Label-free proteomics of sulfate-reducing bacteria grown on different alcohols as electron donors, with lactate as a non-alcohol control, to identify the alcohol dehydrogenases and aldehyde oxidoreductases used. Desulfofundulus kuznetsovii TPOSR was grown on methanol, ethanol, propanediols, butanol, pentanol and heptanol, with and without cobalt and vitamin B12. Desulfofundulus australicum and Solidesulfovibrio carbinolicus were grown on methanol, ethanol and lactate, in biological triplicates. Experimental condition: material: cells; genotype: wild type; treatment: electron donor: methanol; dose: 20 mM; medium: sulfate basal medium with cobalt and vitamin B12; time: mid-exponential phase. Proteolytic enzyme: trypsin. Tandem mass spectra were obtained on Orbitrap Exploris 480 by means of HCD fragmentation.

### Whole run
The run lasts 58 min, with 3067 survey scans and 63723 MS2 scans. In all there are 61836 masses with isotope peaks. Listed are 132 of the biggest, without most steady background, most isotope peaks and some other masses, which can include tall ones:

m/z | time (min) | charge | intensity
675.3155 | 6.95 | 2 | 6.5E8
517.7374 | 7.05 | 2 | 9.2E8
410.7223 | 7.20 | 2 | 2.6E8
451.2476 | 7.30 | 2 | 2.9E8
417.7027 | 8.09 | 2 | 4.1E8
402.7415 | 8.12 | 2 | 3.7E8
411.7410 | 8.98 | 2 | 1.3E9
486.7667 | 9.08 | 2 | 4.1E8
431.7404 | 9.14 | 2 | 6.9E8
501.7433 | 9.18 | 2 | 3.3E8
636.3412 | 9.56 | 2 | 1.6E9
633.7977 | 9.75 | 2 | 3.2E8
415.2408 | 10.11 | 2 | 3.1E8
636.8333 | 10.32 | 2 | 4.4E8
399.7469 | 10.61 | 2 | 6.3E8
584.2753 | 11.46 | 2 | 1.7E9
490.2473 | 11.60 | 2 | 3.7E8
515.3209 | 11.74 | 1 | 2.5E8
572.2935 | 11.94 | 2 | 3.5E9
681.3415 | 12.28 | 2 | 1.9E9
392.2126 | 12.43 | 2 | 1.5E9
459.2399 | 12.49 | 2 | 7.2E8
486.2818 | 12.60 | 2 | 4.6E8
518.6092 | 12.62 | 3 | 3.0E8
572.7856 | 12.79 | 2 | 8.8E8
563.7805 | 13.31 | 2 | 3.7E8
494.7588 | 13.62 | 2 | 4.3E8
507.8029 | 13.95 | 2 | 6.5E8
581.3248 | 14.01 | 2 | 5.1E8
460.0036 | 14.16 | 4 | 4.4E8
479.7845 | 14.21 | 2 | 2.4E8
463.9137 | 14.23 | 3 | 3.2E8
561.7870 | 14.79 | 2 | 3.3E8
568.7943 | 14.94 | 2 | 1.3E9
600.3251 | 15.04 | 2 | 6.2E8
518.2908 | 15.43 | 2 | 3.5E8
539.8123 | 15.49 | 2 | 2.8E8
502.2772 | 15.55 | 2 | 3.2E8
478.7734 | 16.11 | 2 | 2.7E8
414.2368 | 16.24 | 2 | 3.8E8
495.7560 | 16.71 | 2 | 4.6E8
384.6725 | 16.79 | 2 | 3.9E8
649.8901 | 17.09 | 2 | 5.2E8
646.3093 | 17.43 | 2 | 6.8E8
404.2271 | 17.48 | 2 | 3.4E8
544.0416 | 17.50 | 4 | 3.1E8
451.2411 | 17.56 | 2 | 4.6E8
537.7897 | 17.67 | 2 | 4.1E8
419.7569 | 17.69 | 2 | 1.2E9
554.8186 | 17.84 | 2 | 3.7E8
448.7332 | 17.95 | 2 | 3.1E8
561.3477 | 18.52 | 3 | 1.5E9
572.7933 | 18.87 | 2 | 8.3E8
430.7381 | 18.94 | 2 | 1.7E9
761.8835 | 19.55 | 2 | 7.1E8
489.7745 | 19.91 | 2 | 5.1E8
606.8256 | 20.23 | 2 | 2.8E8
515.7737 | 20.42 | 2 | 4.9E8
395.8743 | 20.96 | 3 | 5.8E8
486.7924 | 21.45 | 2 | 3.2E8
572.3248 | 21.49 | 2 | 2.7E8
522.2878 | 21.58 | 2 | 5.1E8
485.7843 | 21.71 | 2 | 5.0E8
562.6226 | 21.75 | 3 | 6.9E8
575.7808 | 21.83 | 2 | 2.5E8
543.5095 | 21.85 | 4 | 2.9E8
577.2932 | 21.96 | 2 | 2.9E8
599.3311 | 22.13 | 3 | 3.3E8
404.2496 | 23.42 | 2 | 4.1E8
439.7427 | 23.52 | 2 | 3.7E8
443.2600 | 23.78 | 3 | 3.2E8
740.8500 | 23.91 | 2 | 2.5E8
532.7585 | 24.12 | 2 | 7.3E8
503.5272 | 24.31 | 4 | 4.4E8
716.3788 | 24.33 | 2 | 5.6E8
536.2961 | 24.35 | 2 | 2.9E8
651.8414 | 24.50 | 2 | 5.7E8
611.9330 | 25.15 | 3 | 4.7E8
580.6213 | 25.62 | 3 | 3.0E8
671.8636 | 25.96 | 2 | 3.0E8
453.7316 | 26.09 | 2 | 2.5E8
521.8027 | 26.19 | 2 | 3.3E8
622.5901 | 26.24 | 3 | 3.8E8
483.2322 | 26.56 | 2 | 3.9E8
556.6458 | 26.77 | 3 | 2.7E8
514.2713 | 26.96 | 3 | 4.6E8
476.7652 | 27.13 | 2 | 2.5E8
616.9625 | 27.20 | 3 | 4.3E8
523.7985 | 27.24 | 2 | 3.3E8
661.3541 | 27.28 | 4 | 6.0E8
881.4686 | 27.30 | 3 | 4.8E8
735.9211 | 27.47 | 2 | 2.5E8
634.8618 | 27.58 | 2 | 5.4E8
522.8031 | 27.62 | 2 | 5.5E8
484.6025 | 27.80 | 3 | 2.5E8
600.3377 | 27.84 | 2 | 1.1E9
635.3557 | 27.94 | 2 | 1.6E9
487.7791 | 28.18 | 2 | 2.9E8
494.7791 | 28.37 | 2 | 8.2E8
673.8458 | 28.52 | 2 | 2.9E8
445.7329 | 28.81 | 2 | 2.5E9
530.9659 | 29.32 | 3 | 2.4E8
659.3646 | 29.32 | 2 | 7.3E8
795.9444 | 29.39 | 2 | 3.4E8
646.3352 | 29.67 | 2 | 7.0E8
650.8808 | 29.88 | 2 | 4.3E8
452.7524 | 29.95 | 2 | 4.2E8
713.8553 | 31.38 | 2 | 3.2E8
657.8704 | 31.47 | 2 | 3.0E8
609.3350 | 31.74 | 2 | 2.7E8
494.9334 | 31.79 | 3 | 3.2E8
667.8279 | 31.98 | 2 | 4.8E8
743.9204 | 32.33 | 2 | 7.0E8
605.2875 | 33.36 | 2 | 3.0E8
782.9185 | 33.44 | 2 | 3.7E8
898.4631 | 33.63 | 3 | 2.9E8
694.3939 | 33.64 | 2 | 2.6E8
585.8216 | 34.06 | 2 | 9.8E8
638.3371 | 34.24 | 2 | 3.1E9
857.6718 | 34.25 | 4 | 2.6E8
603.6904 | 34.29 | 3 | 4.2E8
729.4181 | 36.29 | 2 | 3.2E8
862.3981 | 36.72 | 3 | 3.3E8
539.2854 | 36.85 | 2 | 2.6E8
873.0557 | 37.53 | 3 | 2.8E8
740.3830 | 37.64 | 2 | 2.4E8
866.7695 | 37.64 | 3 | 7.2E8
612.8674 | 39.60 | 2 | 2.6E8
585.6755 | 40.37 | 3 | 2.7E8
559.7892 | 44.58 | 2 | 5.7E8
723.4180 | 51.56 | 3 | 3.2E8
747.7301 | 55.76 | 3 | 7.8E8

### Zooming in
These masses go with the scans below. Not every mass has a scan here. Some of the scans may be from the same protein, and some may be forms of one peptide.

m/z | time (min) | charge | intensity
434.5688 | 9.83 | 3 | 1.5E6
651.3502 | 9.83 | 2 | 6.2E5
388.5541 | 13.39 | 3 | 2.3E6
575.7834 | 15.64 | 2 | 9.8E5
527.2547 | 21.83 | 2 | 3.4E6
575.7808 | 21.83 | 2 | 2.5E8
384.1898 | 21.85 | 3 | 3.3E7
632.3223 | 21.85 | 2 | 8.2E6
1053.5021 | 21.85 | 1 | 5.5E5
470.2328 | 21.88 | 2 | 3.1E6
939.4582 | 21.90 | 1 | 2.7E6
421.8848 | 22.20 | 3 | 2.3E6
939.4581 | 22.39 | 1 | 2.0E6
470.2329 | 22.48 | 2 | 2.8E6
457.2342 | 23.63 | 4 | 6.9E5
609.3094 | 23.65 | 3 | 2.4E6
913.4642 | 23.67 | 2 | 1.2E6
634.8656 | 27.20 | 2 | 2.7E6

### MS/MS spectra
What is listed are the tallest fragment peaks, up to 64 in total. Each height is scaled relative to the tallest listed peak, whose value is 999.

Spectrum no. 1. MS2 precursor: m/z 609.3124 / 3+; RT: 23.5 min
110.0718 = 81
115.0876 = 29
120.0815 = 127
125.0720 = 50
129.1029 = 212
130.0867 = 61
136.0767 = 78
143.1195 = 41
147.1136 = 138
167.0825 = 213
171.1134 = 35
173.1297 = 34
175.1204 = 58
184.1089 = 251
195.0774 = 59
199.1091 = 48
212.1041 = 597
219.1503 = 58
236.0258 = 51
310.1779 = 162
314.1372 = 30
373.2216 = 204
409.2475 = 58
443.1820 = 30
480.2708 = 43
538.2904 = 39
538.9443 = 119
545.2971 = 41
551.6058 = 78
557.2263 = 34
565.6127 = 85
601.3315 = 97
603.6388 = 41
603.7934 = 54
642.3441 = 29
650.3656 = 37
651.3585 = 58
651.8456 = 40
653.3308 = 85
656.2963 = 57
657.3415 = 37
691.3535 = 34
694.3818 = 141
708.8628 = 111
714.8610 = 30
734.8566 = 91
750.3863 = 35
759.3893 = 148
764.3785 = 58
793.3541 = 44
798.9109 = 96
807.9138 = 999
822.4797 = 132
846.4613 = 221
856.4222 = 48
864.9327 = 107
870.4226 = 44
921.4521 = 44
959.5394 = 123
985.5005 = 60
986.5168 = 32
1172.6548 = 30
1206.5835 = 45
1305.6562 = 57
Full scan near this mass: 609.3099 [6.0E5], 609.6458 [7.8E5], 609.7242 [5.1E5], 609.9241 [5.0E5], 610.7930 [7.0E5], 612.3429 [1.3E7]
Assignment: PNPTDENVHKGVEVYK
Posterior probability: 0.99
Source protein: L-threonine dehydrogenase (C3Y92_00550, A0A4P6HFU0, Solidesulfovibrio carbinolicus)
Peaks accounted for: 147.11 is y1, 310.18 is y2, 409.25 is y3, 538.29 is y4, 694.38 is y6, 822.48 is y7, 959.54 is y8, 480.27 is y8^2, 1172.65 is y10, 708.86 is y12^2, 759.39 is y13^2, 807.91 is y14^2, 538.94 is y14^3, 864.93 is y15^2, 212.10 is b2, 129.10 is y1-H2O, 130.09 is y1-NH3, 642.34 is y11-H2O^2, 750.39 is y13-H2O^2, 798.91 is y14-H2O^2, 856.42 is y15-NH3^2, 195.08 is b2-NH3, 184.11 is a2, 603.64 is parent-NH3^3, 171.11 is int. PT-CO, 199.11 is int. PT, 314.14 is int. PTD, 443.18 is int. PTDE, 557.23 is int. PTDEN, 656.30 is int. PTDENV, 110.07 is imm. H, 136.08 is imm. Y

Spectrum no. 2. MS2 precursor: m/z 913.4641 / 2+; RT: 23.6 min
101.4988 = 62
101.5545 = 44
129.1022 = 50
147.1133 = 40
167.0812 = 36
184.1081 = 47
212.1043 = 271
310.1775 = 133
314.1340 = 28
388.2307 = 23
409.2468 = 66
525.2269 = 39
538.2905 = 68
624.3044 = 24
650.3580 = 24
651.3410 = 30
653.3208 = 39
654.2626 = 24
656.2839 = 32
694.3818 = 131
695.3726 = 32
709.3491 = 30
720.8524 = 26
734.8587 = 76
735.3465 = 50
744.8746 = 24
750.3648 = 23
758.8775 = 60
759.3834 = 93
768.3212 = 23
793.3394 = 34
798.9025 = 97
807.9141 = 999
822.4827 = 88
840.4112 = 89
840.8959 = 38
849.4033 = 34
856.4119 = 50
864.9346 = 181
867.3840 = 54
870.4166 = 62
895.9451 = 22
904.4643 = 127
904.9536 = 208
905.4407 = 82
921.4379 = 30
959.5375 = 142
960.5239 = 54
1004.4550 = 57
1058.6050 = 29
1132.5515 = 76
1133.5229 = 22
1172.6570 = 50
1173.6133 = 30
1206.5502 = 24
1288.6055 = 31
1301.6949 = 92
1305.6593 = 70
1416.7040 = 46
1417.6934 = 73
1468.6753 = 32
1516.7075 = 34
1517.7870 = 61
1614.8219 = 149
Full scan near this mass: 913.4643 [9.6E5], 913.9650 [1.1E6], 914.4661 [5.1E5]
Same neutral mass as scan 1, in a different charge state and at about the same time. Shared peaks include that scan's y4, y6, y7, y8, y10, y13^2, y14^2 and y15^2.
Assignment: PNPTDENVHKGVEVYK
Posterior probability: 0.99
Source protein: L-threonine dehydrogenase (C3Y92_00550, A0A4P6HFU0, Solidesulfovibrio carbinolicus)
Peaks accounted for: 147.11 is y1, 310.18 is y2, 409.25 is y3, 538.29 is y4, 694.38 is y6, 822.48 is y7, 959.54 is y8, 1058.61 is y9, 1172.66 is y10, 1301.69 is y11, 651.34 is y11^2, 1416.70 is y12, 1517.79 is y13, 759.38 is y13^2, 1614.82 is y14, 807.91 is y14^2, 864.93 is y15^2, 212.10 is b2, 525.23 is b5, 768.32 is b7, 867.38 is b8, 1004.46 is b9, 1132.55 is b10, 1417.69 is b13, 709.35 is b13^2, 758.88 is b14^2, 840.41 is b15^2, 129.10 is y1-H2O, 798.90 is y14-H2O^2, 856.41 is y15-NH3^2, 750.36 is b14-NH3^2, 184.11 is a2, 904.46 is parent-H2O^2, 904.95 is parent-NH3^2, 314.13 is int. PTD

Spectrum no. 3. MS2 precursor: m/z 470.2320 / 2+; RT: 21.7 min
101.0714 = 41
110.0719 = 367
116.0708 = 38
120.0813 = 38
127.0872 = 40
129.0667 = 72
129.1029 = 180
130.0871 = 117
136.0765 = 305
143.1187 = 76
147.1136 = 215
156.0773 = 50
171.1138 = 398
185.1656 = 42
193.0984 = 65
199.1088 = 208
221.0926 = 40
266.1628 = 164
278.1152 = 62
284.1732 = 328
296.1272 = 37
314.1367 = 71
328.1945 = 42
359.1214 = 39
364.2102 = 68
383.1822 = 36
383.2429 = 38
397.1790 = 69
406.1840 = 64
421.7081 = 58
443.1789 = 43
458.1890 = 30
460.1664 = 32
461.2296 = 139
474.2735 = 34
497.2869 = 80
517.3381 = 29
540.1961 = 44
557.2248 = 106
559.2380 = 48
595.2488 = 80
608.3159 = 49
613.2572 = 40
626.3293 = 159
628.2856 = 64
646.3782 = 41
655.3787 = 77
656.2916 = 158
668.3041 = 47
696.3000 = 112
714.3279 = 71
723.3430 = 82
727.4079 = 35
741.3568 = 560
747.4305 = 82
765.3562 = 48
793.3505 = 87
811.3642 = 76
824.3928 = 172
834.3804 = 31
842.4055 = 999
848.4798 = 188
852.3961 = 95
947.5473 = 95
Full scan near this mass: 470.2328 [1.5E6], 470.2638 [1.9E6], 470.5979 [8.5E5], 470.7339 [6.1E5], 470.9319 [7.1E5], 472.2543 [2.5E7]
Relative to scan 2, the neutral mass is about 886.46 Da lighter. Shared peaks include that scan's y1. Moved by the same mass, divided by the ion's charge: that scan's b15^2 to 397.18 (b7^2 here), y15^2 to 421.71 (y7^2 here).
Assignment: PTDENVHK
Posterior probability: 0.99
Source protein: L-threonine dehydrogenase (C3Y92_00550, A0A4P6HFU0, Solidesulfovibrio carbinolicus)
Peaks accounted for: 147.11 is y1, 284.17 is y2, 383.24 is y3, 497.29 is y4, 626.33 is y5, 741.36 is y6, 842.41 is y7, 421.71 is y7^2, 199.11 is b2, 314.14 is b3, 443.18 is b4, 557.22 is b5, 656.29 is b6, 793.35 is b7, 397.18 is b7^2, 129.10 is y1-H2O, 130.09 is y1-NH3, 266.16 is y2-H2O, 608.32 is y5-H2O, 723.34 is y6-H2O, 824.39 is y7-H2O, 296.13 is b3-H2O, 540.20 is b5-NH3, 171.11 is a2, 765.36 is a7, 461.23 is parent-H2O^2, 359.12 is int. DEN, 458.19 is int. DENV, 460.17 is int. TDEN, 110.07 is imm. H

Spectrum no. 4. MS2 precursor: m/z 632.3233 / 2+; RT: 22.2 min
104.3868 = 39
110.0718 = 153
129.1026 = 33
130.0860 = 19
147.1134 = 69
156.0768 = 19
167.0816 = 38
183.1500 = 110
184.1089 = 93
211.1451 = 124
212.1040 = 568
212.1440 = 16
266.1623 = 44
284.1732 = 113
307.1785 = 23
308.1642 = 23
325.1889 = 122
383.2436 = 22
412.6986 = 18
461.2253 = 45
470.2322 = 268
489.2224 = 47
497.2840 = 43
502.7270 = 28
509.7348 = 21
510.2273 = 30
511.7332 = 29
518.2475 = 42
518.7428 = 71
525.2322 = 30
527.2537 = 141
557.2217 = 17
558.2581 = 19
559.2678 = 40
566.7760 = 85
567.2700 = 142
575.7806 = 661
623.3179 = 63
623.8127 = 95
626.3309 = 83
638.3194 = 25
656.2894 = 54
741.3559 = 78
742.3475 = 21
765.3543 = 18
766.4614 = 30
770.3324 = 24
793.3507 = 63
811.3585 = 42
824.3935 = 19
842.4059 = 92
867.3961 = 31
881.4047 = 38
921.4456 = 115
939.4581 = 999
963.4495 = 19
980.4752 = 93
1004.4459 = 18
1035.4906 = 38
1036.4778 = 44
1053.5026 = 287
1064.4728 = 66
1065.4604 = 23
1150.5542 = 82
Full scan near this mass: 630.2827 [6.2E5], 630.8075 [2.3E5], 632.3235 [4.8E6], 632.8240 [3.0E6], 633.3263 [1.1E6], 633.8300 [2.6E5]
Against scan 3, this peptide measures about 324.18 Da heavier. Recurring here: that scan's y1, y2, y3, y4, y5, y6 and y7. Shifted by that mass, divided by the ion's charge: scan 3's b3 to 638.32 (b6 here), b5 to 881.40 (b8 here), b6 to 980.48 (b9 here), b7^2 to 559.27 (b10^2 here).
Assignment: IPNPTDENVHK
Posterior probability: 0.99
Source protein: L-threonine dehydrogenase (C3Y92_00550, A0A4P6HFU0, Solidesulfovibrio carbinolicus)
Peaks accounted for: 147.11 is y1, 284.17 is y2, 383.24 is y3, 497.28 is y4, 626.33 is y5, 741.36 is y6, 842.41 is y7, 939.46 is y8, 470.23 is y8^2, 1053.50 is y9, 527.25 is y9^2, 1150.55 is y10, 575.78 is y10^2, 211.15 is b2, 325.19 is b3, 638.32 is b6, 881.40 is b8, 980.48 is b9, 559.27 is b10^2, 129.10 is y1-H2O, 130.09 is y1-NH3, 266.16 is y2-H2O, 824.39 is y7-H2O, 412.70 is y7-H2O^2, 921.45 is y8-H2O, 461.23 is y8-H2O^2, 1035.49 is y9-H2O, 1036.48 is y9-NH3, 518.25 is y9-H2O^2, 518.74 is y9-NH3^2, 566.78 is y10-H2O^2, 567.27 is y10-NH3^2, 307.18 is b3-H2O, 308.16 is b3-NH3, 963.45 is b9-NH3, 183.15 is a2, 623.32 is parent-H2O^2, 623.81 is parent-NH3^2, 184.11 is int. PN-CO, 212.10 is int. PN, 525.23 is int. PNPTD, 557.22 is int. PTDEN, 656.29 is int. PTDENV, 110.07 is imm. H

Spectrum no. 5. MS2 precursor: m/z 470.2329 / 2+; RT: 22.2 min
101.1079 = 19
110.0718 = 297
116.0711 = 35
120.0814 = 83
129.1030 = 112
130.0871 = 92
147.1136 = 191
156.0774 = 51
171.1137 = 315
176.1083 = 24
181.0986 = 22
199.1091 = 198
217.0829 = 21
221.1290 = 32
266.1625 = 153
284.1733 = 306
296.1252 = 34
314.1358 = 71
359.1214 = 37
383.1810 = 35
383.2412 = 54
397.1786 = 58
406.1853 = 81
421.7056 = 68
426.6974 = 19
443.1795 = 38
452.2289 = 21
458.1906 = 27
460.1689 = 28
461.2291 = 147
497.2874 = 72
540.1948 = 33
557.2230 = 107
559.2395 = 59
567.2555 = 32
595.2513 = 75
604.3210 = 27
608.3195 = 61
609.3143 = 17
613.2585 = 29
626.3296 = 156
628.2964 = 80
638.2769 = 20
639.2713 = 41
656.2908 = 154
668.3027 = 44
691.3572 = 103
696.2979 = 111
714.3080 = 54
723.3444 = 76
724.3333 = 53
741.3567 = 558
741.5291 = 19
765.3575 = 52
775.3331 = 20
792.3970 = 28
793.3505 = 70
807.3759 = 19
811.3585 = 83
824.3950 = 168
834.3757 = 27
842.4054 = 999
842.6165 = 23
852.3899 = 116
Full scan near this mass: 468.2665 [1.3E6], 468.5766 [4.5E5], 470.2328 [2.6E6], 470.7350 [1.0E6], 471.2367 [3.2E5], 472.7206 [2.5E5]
Same precursor as scan 3. The peaks in common include scan 3's y1, y2, y3, y4, y5, y6, y7 and y7^2.
Assignment: PTDENVHK
Posterior probability: 0.99
Source protein: L-threonine dehydrogenase (C3Y92_00550, A0A4P6HFU0, Solidesulfovibrio carbinolicus)
Peaks accounted for: 147.11 is y1, 284.17 is y2, 383.24 is y3, 497.29 is y4, 626.33 is y5, 741.36 is y6, 842.41 is y7, 421.71 is y7^2, 199.11 is b2, 314.14 is b3, 443.18 is b4, 557.22 is b5, 656.29 is b6, 793.35 is b7, 397.18 is b7^2, 129.10 is y1-H2O, 130.09 is y1-NH3, 266.16 is y2-H2O, 608.32 is y5-H2O, 723.34 is y6-H2O, 724.33 is y6-NH3, 824.40 is y7-H2O, 181.10 is b2-H2O, 296.13 is b3-H2O, 540.19 is b5-NH3, 638.28 is b6-H2O, 639.27 is b6-NH3, 171.11 is a2, 628.30 is a6, 765.36 is a7, 461.23 is parent-H2O^2, 217.08 is int. TD, 359.12 is int. DEN, 458.19 is int. DENV, 460.17 is int. TDEN, 101.11 is imm. K, 110.07 is imm. H

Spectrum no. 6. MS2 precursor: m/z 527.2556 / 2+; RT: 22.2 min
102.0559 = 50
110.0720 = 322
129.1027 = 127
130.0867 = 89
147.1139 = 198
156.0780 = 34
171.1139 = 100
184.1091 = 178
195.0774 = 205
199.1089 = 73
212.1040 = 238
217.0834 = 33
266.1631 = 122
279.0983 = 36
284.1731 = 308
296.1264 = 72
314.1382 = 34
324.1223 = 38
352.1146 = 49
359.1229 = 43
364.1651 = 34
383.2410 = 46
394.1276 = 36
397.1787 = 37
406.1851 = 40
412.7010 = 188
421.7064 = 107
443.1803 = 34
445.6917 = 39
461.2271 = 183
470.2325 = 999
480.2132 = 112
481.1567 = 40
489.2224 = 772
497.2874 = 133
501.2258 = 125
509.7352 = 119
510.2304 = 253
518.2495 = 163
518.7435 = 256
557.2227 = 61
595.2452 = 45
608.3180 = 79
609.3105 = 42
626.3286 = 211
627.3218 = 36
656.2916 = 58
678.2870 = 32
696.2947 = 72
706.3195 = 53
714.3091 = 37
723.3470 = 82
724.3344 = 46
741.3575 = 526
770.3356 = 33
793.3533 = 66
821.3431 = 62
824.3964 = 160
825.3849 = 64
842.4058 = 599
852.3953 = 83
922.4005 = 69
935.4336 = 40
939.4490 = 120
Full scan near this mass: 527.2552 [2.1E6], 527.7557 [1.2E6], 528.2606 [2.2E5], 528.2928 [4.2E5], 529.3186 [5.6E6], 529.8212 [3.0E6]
Relative to scan 5, the neutral mass is about 114.05 Da heavier. Recurring here: that scan's y1, y2, y3, y4, y5, y6, y7 and y7^2. Shifted by that mass: scan 5's b4 to 557.22 (b5 here), b6 to 770.34 (b7 here).
Assignment: NPTDENVHK
Posterior probability: 0.99
Source protein: L-threonine dehydrogenase (C3Y92_00550, A0A4P6HFU0, Solidesulfovibrio carbinolicus)
Peaks accounted for: 147.11 is y1, 284.17 is y2, 383.24 is y3, 497.29 is y4, 626.33 is y5, 741.36 is y6, 842.41 is y7, 421.71 is y7^2, 939.45 is y8, 470.23 is y8^2, 212.10 is b2, 557.22 is b5, 770.34 is b7, 129.10 is y1-H2O, 130.09 is y1-NH3, 266.16 is y2-H2O, 608.32 is y5-H2O, 723.35 is y6-H2O, 724.33 is y6-NH3, 824.40 is y7-H2O, 825.38 is y7-NH3, 412.70 is y7-H2O^2, 461.23 is y8-H2O^2, 195.08 is b2-NH3, 296.13 is b3-NH3, 445.69 is b8-NH3^2, 184.11 is a2, 518.25 is parent-H2O^2, 518.74 is parent-NH3^2, 171.11 is int. PT-CO, 199.11 is int. PT, 217.08 is int. TD, 314.14 is int. PTD, 359.12 is int. DEN, 443.18 is int. PTDE, 656.29 is int. PTDENV, 102.06 is imm. E, 110.07 is imm. H

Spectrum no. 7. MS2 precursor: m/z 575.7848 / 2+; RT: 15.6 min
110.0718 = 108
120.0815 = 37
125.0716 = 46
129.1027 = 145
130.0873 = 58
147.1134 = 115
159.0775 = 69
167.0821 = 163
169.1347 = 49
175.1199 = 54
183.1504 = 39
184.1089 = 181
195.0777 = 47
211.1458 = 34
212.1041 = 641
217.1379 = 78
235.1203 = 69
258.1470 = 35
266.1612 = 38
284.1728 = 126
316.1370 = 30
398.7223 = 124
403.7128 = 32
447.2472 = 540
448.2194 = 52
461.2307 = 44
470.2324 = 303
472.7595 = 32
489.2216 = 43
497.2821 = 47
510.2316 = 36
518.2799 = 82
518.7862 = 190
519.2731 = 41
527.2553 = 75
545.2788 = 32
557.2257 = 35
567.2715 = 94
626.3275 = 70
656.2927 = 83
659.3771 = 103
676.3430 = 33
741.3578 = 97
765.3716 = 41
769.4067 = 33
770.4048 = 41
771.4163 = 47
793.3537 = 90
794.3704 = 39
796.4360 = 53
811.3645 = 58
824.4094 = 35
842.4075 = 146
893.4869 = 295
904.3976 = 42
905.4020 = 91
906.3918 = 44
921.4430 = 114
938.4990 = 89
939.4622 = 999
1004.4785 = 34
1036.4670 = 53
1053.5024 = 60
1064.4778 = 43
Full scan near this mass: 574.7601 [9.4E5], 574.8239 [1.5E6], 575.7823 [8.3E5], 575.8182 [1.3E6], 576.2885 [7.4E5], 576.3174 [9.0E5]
Compared with scan 6, the neutral mass is about 97.06 Da heavier. Shared peaks include that scan's y1, y2, y4, y5, y6, y7, y8 and y8^2.
Assignment: PNPTDENVHK
Posterior probability: 0.99
Source protein: L-threonine dehydrogenase (C3Y92_00550, A0A4P6HFU0, Solidesulfovibrio carbinolicus)
Peaks accounted for: 147.11 is y1, 284.17 is y2, 497.28 is y4, 626.33 is y5, 741.36 is y6, 842.41 is y7, 939.46 is y8, 470.23 is y8^2, 1053.50 is y9, 527.26 is y9^2, 212.10 is b2, 129.10 is y1-H2O, 130.09 is y1-NH3, 266.16 is y2-H2O, 921.44 is y8-H2O, 461.23 is y8-H2O^2, 1036.47 is y9-NH3, 195.08 is b2-NH3, 184.11 is a2, 567.27 is parent-NH3^2, 557.23 is int. PTDEN, 656.29 is int. PTDENV, 110.07 is imm. H

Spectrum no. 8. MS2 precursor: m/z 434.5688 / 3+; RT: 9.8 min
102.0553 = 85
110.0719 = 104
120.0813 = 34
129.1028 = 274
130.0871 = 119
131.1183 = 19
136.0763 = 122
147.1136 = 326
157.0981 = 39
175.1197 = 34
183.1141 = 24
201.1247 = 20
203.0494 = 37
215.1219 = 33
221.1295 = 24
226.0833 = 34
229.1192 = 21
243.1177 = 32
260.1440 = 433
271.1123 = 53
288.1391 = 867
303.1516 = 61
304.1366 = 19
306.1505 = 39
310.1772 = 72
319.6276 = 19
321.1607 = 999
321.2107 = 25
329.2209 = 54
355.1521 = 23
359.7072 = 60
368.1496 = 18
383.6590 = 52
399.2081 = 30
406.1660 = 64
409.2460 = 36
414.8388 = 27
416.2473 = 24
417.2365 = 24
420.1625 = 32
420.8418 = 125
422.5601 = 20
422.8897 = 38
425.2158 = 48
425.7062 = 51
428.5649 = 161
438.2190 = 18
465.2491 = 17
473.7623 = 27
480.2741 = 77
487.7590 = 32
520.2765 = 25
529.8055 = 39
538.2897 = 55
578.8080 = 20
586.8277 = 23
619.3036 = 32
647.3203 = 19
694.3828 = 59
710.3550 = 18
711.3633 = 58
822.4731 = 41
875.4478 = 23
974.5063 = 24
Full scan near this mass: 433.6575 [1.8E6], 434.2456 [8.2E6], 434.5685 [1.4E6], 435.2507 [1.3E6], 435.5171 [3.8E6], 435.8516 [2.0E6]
Relative to scan 2, this peptide measures about 524.23 Da lighter. The peaks in common include scan 2's y1, y2, y3, y4, y6 and y7.
Assignment: ENVHKGVEVYK
Posterior probability: 0.99
Source protein: L-threonine dehydrogenase (C3Y92_00550, A0A4P6HFU0, Solidesulfovibrio carbinolicus)
Peaks accounted for: 147.11 is y1, 310.18 is y2, 409.25 is y3, 538.29 is y4, 694.38 is y6, 822.47 is y7, 480.27 is y8^2, 529.81 is y9^2, 586.83 is y10^2, 129.10 is y1-H2O, 130.09 is y1-NH3, 520.28 is y4-H2O, 226.08 is b2-H2O, 875.45 is b8-H2O, 974.51 is b9-H2O, 487.76 is b9-H2O^2, 102.06 is a1, 428.56 is parent-H2O^3, 110.07 is imm. H, 136.08 is imm. Y

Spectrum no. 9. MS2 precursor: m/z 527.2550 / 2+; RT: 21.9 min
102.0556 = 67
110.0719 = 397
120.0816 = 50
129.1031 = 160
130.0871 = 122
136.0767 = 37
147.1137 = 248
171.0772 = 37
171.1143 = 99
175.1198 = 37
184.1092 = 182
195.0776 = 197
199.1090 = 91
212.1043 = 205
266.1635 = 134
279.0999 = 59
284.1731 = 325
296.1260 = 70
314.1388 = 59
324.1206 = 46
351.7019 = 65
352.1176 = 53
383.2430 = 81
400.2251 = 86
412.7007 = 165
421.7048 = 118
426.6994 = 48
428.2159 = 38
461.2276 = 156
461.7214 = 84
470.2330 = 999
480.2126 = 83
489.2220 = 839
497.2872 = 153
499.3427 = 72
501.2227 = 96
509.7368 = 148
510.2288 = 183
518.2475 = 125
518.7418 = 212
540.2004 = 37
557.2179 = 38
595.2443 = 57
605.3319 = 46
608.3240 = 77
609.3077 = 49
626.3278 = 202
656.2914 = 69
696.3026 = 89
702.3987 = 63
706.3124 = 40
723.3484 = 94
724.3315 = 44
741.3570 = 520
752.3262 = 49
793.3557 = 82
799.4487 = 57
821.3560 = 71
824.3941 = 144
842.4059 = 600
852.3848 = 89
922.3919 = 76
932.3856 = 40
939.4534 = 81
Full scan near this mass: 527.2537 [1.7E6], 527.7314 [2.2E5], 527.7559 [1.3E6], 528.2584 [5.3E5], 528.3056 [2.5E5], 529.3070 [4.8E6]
Same precursor as scan 6 and at about the same time. Recurring here: that scan's y3, y4, y5, y6, y7, y7^2, y8 and y8^2.
Assignment: NPTDENVHK
Posterior probability: 0.99
Source protein: L-threonine dehydrogenase (C3Y92_00550, A0A4P6HFU0, Solidesulfovibrio carbinolicus)
Peaks accounted for: 147.11 is y1, 284.17 is y2, 383.24 is y3, 497.29 is y4, 626.33 is y5, 741.36 is y6, 842.41 is y7, 421.70 is y7^2, 939.45 is y8, 470.23 is y8^2, 212.10 is b2, 557.22 is b5, 129.10 is y1-H2O, 130.09 is y1-NH3, 266.16 is y2-H2O, 608.32 is y5-H2O, 609.31 is y5-NH3, 723.35 is y6-H2O, 724.33 is y6-NH3, 824.39 is y7-H2O, 412.70 is y7-H2O^2, 461.23 is y8-H2O^2, 461.72 is y8-NH3^2, 195.08 is b2-NH3, 296.13 is b3-NH3, 540.20 is b5-NH3, 752.33 is b7-H2O, 184.11 is a2, 518.25 is parent-H2O^2, 518.74 is parent-NH3^2, 171.11 is int. PT-CO, 199.11 is int. PT, 314.14 is int. PTD, 656.29 is int. PTDENV, 102.06 is imm. E, 110.07 is imm. H

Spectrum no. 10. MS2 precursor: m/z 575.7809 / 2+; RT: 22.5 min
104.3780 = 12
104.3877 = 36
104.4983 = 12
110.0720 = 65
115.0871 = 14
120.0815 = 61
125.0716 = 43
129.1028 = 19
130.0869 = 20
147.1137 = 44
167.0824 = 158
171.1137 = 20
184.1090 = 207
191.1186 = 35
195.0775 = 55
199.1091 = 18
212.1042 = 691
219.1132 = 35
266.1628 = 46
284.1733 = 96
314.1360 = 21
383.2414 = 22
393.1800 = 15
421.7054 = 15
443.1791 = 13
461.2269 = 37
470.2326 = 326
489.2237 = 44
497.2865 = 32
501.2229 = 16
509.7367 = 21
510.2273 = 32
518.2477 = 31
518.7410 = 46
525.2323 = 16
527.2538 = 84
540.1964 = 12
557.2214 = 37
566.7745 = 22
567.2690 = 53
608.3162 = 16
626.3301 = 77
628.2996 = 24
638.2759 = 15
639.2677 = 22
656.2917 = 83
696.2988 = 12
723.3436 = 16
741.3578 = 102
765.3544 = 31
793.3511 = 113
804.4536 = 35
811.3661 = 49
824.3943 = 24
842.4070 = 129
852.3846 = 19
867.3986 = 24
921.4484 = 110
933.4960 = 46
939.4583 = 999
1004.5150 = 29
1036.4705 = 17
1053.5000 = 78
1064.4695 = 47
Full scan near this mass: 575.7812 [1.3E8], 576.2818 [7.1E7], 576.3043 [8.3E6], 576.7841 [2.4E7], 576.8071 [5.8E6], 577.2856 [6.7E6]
The same precursor as scan 7, but 7 min later. Recurring here: that scan's y4, y5, y6, y7, y8, y8^2, y9 and y9^2.
Assignment: PNPTDENVHK
Posterior probability: 0.99
Source protein: L-threonine dehydrogenase (C3Y92_00550, A0A4P6HFU0, Solidesulfovibrio carbinolicus)
Peaks accounted for: 147.11 is y1, 284.17 is y2, 383.24 is y3, 497.29 is y4, 626.33 is y5, 741.36 is y6, 842.41 is y7, 421.71 is y7^2, 939.46 is y8, 470.23 is y8^2, 1053.50 is y9, 527.25 is y9^2, 212.10 is b2, 525.23 is b5, 129.10 is y1-H2O, 130.09 is y1-NH3, 266.16 is y2-H2O, 608.32 is y5-H2O, 723.34 is y6-H2O, 824.39 is y7-H2O, 921.45 is y8-H2O, 461.23 is y8-H2O^2, 1036.47 is y9-NH3, 518.25 is y9-H2O^2, 518.74 is y9-NH3^2, 195.08 is b2-NH3, 393.18 is b4-NH3, 184.11 is a2, 566.77 is parent-H2O^2, 567.27 is parent-NH3^2, 171.11 is int. PT-CO, 199.11 is int. PT, 314.14 is int. PTD, 443.18 is int. PTDE, 557.22 is int. PTDEN, 656.29 is int. PTDENV, 110.07 is imm. H

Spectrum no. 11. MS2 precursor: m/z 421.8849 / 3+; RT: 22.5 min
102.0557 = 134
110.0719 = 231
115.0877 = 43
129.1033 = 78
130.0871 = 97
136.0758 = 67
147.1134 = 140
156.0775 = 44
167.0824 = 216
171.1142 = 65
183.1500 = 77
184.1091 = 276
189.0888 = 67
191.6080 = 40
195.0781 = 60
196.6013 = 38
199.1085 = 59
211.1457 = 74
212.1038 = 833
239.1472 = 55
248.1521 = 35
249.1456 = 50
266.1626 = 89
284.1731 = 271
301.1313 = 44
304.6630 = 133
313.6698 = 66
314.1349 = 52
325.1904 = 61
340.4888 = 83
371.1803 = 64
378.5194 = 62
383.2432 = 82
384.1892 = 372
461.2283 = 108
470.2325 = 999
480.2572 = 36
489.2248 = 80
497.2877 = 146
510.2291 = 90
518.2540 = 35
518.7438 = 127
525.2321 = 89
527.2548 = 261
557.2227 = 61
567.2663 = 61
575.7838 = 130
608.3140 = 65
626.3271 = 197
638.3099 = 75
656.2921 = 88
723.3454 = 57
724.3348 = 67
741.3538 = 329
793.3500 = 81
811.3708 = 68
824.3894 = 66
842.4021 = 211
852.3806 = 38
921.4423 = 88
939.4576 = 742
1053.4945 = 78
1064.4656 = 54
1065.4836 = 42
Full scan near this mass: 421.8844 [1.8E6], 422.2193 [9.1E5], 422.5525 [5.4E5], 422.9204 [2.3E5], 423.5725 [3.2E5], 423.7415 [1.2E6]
The same neutral mass as scan 4, at another charge and at about the same time. The peaks in common include that scan's y5, y6, y7, y8, y8^2, y9, y9^2 and y10^2.
Assignment: IPNPTDENVHK
Posterior probability: 0.99
Source protein: L-threonine dehydrogenase (C3Y92_00550, A0A4P6HFU0, Solidesulfovibrio carbinolicus)
Peaks accounted for: 147.11 is y1, 284.17 is y2, 383.24 is y3, 497.29 is y4, 249.15 is y4^2, 626.33 is y5, 313.67 is y5^2, 741.35 is y6, 371.18 is y6^2, 842.40 is y7, 939.46 is y8, 470.23 is y8^2, 1053.49 is y9, 527.25 is y9^2, 575.78 is y10^2, 384.19 is y10^3, 211.15 is b2, 325.19 is b3, 638.31 is b6, 129.10 is y1-H2O, 130.09 is y1-NH3, 266.16 is y2-H2O, 480.26 is y4-NH3, 608.31 is y5-H2O, 304.66 is y5-H2O^2, 723.35 is y6-H2O, 724.33 is y6-NH3, 824.39 is y7-H2O, 921.44 is y8-H2O, 461.23 is y8-H2O^2, 518.25 is y9-H2O^2, 518.74 is y9-NH3^2, 567.27 is y10-NH3^2, 183.15 is a2, 171.11 is int. PT-CO, 184.11 is int. PN-CO, 199.11 is int. PT, 212.10 is int. PN, 314.13 is int. PTD, 525.23 is int. PNPTD, 557.22 is int. PTDEN, 656.29 is int. PTDENV, 102.06 is imm. E, 110.07 is imm. H

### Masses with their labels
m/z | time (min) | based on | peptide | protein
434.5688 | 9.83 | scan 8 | ENVHKGVEVYK | L-threonine dehydrogenase (A0A4P6HFU0)
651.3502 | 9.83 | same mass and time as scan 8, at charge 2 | ENVHKGVEVYK | L-threonine dehydrogenase (A0A4P6HFU0)
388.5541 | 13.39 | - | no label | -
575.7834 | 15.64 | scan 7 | PNPTDENVHK | L-threonine dehydrogenase (A0A4P6HFU0)
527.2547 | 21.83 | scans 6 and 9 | NPTDENVHK | L-threonine dehydrogenase (A0A4P6HFU0)
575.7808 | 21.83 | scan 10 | PNPTDENVHK | L-threonine dehydrogenase (A0A4P6HFU0)
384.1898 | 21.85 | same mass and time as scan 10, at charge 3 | PNPTDENVHK | L-threonine dehydrogenase (A0A4P6HFU0)
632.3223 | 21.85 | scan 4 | IPNPTDENVHK | L-threonine dehydrogenase (A0A4P6HFU0)
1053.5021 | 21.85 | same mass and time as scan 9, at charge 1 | NPTDENVHK | L-threonine dehydrogenase (A0A4P6HFU0)
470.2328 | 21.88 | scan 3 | PTDENVHK | L-threonine dehydrogenase (A0A4P6HFU0)
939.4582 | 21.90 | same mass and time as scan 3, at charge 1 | PTDENVHK | L-threonine dehydrogenase (A0A4P6HFU0)
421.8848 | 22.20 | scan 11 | IPNPTDENVHK | L-threonine dehydrogenase (A0A4P6HFU0)
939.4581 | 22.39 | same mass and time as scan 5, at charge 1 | PTDENVHK | L-threonine dehydrogenase (A0A4P6HFU0)
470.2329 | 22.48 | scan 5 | PTDENVHK | L-threonine dehydrogenase (A0A4P6HFU0)
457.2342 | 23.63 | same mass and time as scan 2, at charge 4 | PNPTDENVHKGVEVYK | L-threonine dehydrogenase (A0A4P6HFU0)
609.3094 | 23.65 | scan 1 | PNPTDENVHKGVEVYK | L-threonine dehydrogenase (A0A4P6HFU0)
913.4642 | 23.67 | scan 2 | PNPTDENVHKGVEVYK | L-threonine dehydrogenase (A0A4P6HFU0)
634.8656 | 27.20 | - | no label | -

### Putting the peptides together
- Scans 1, 2, 3, 4, 5, 6, 7, 8, 9, 10 and 11: 6 peptides of L-threonine dehydrogenase (C3Y92_00550, A0A4P6HFU0, Solidesulfovibrio carbinolicus). These scans cover residues 73-89 of its 393 residues.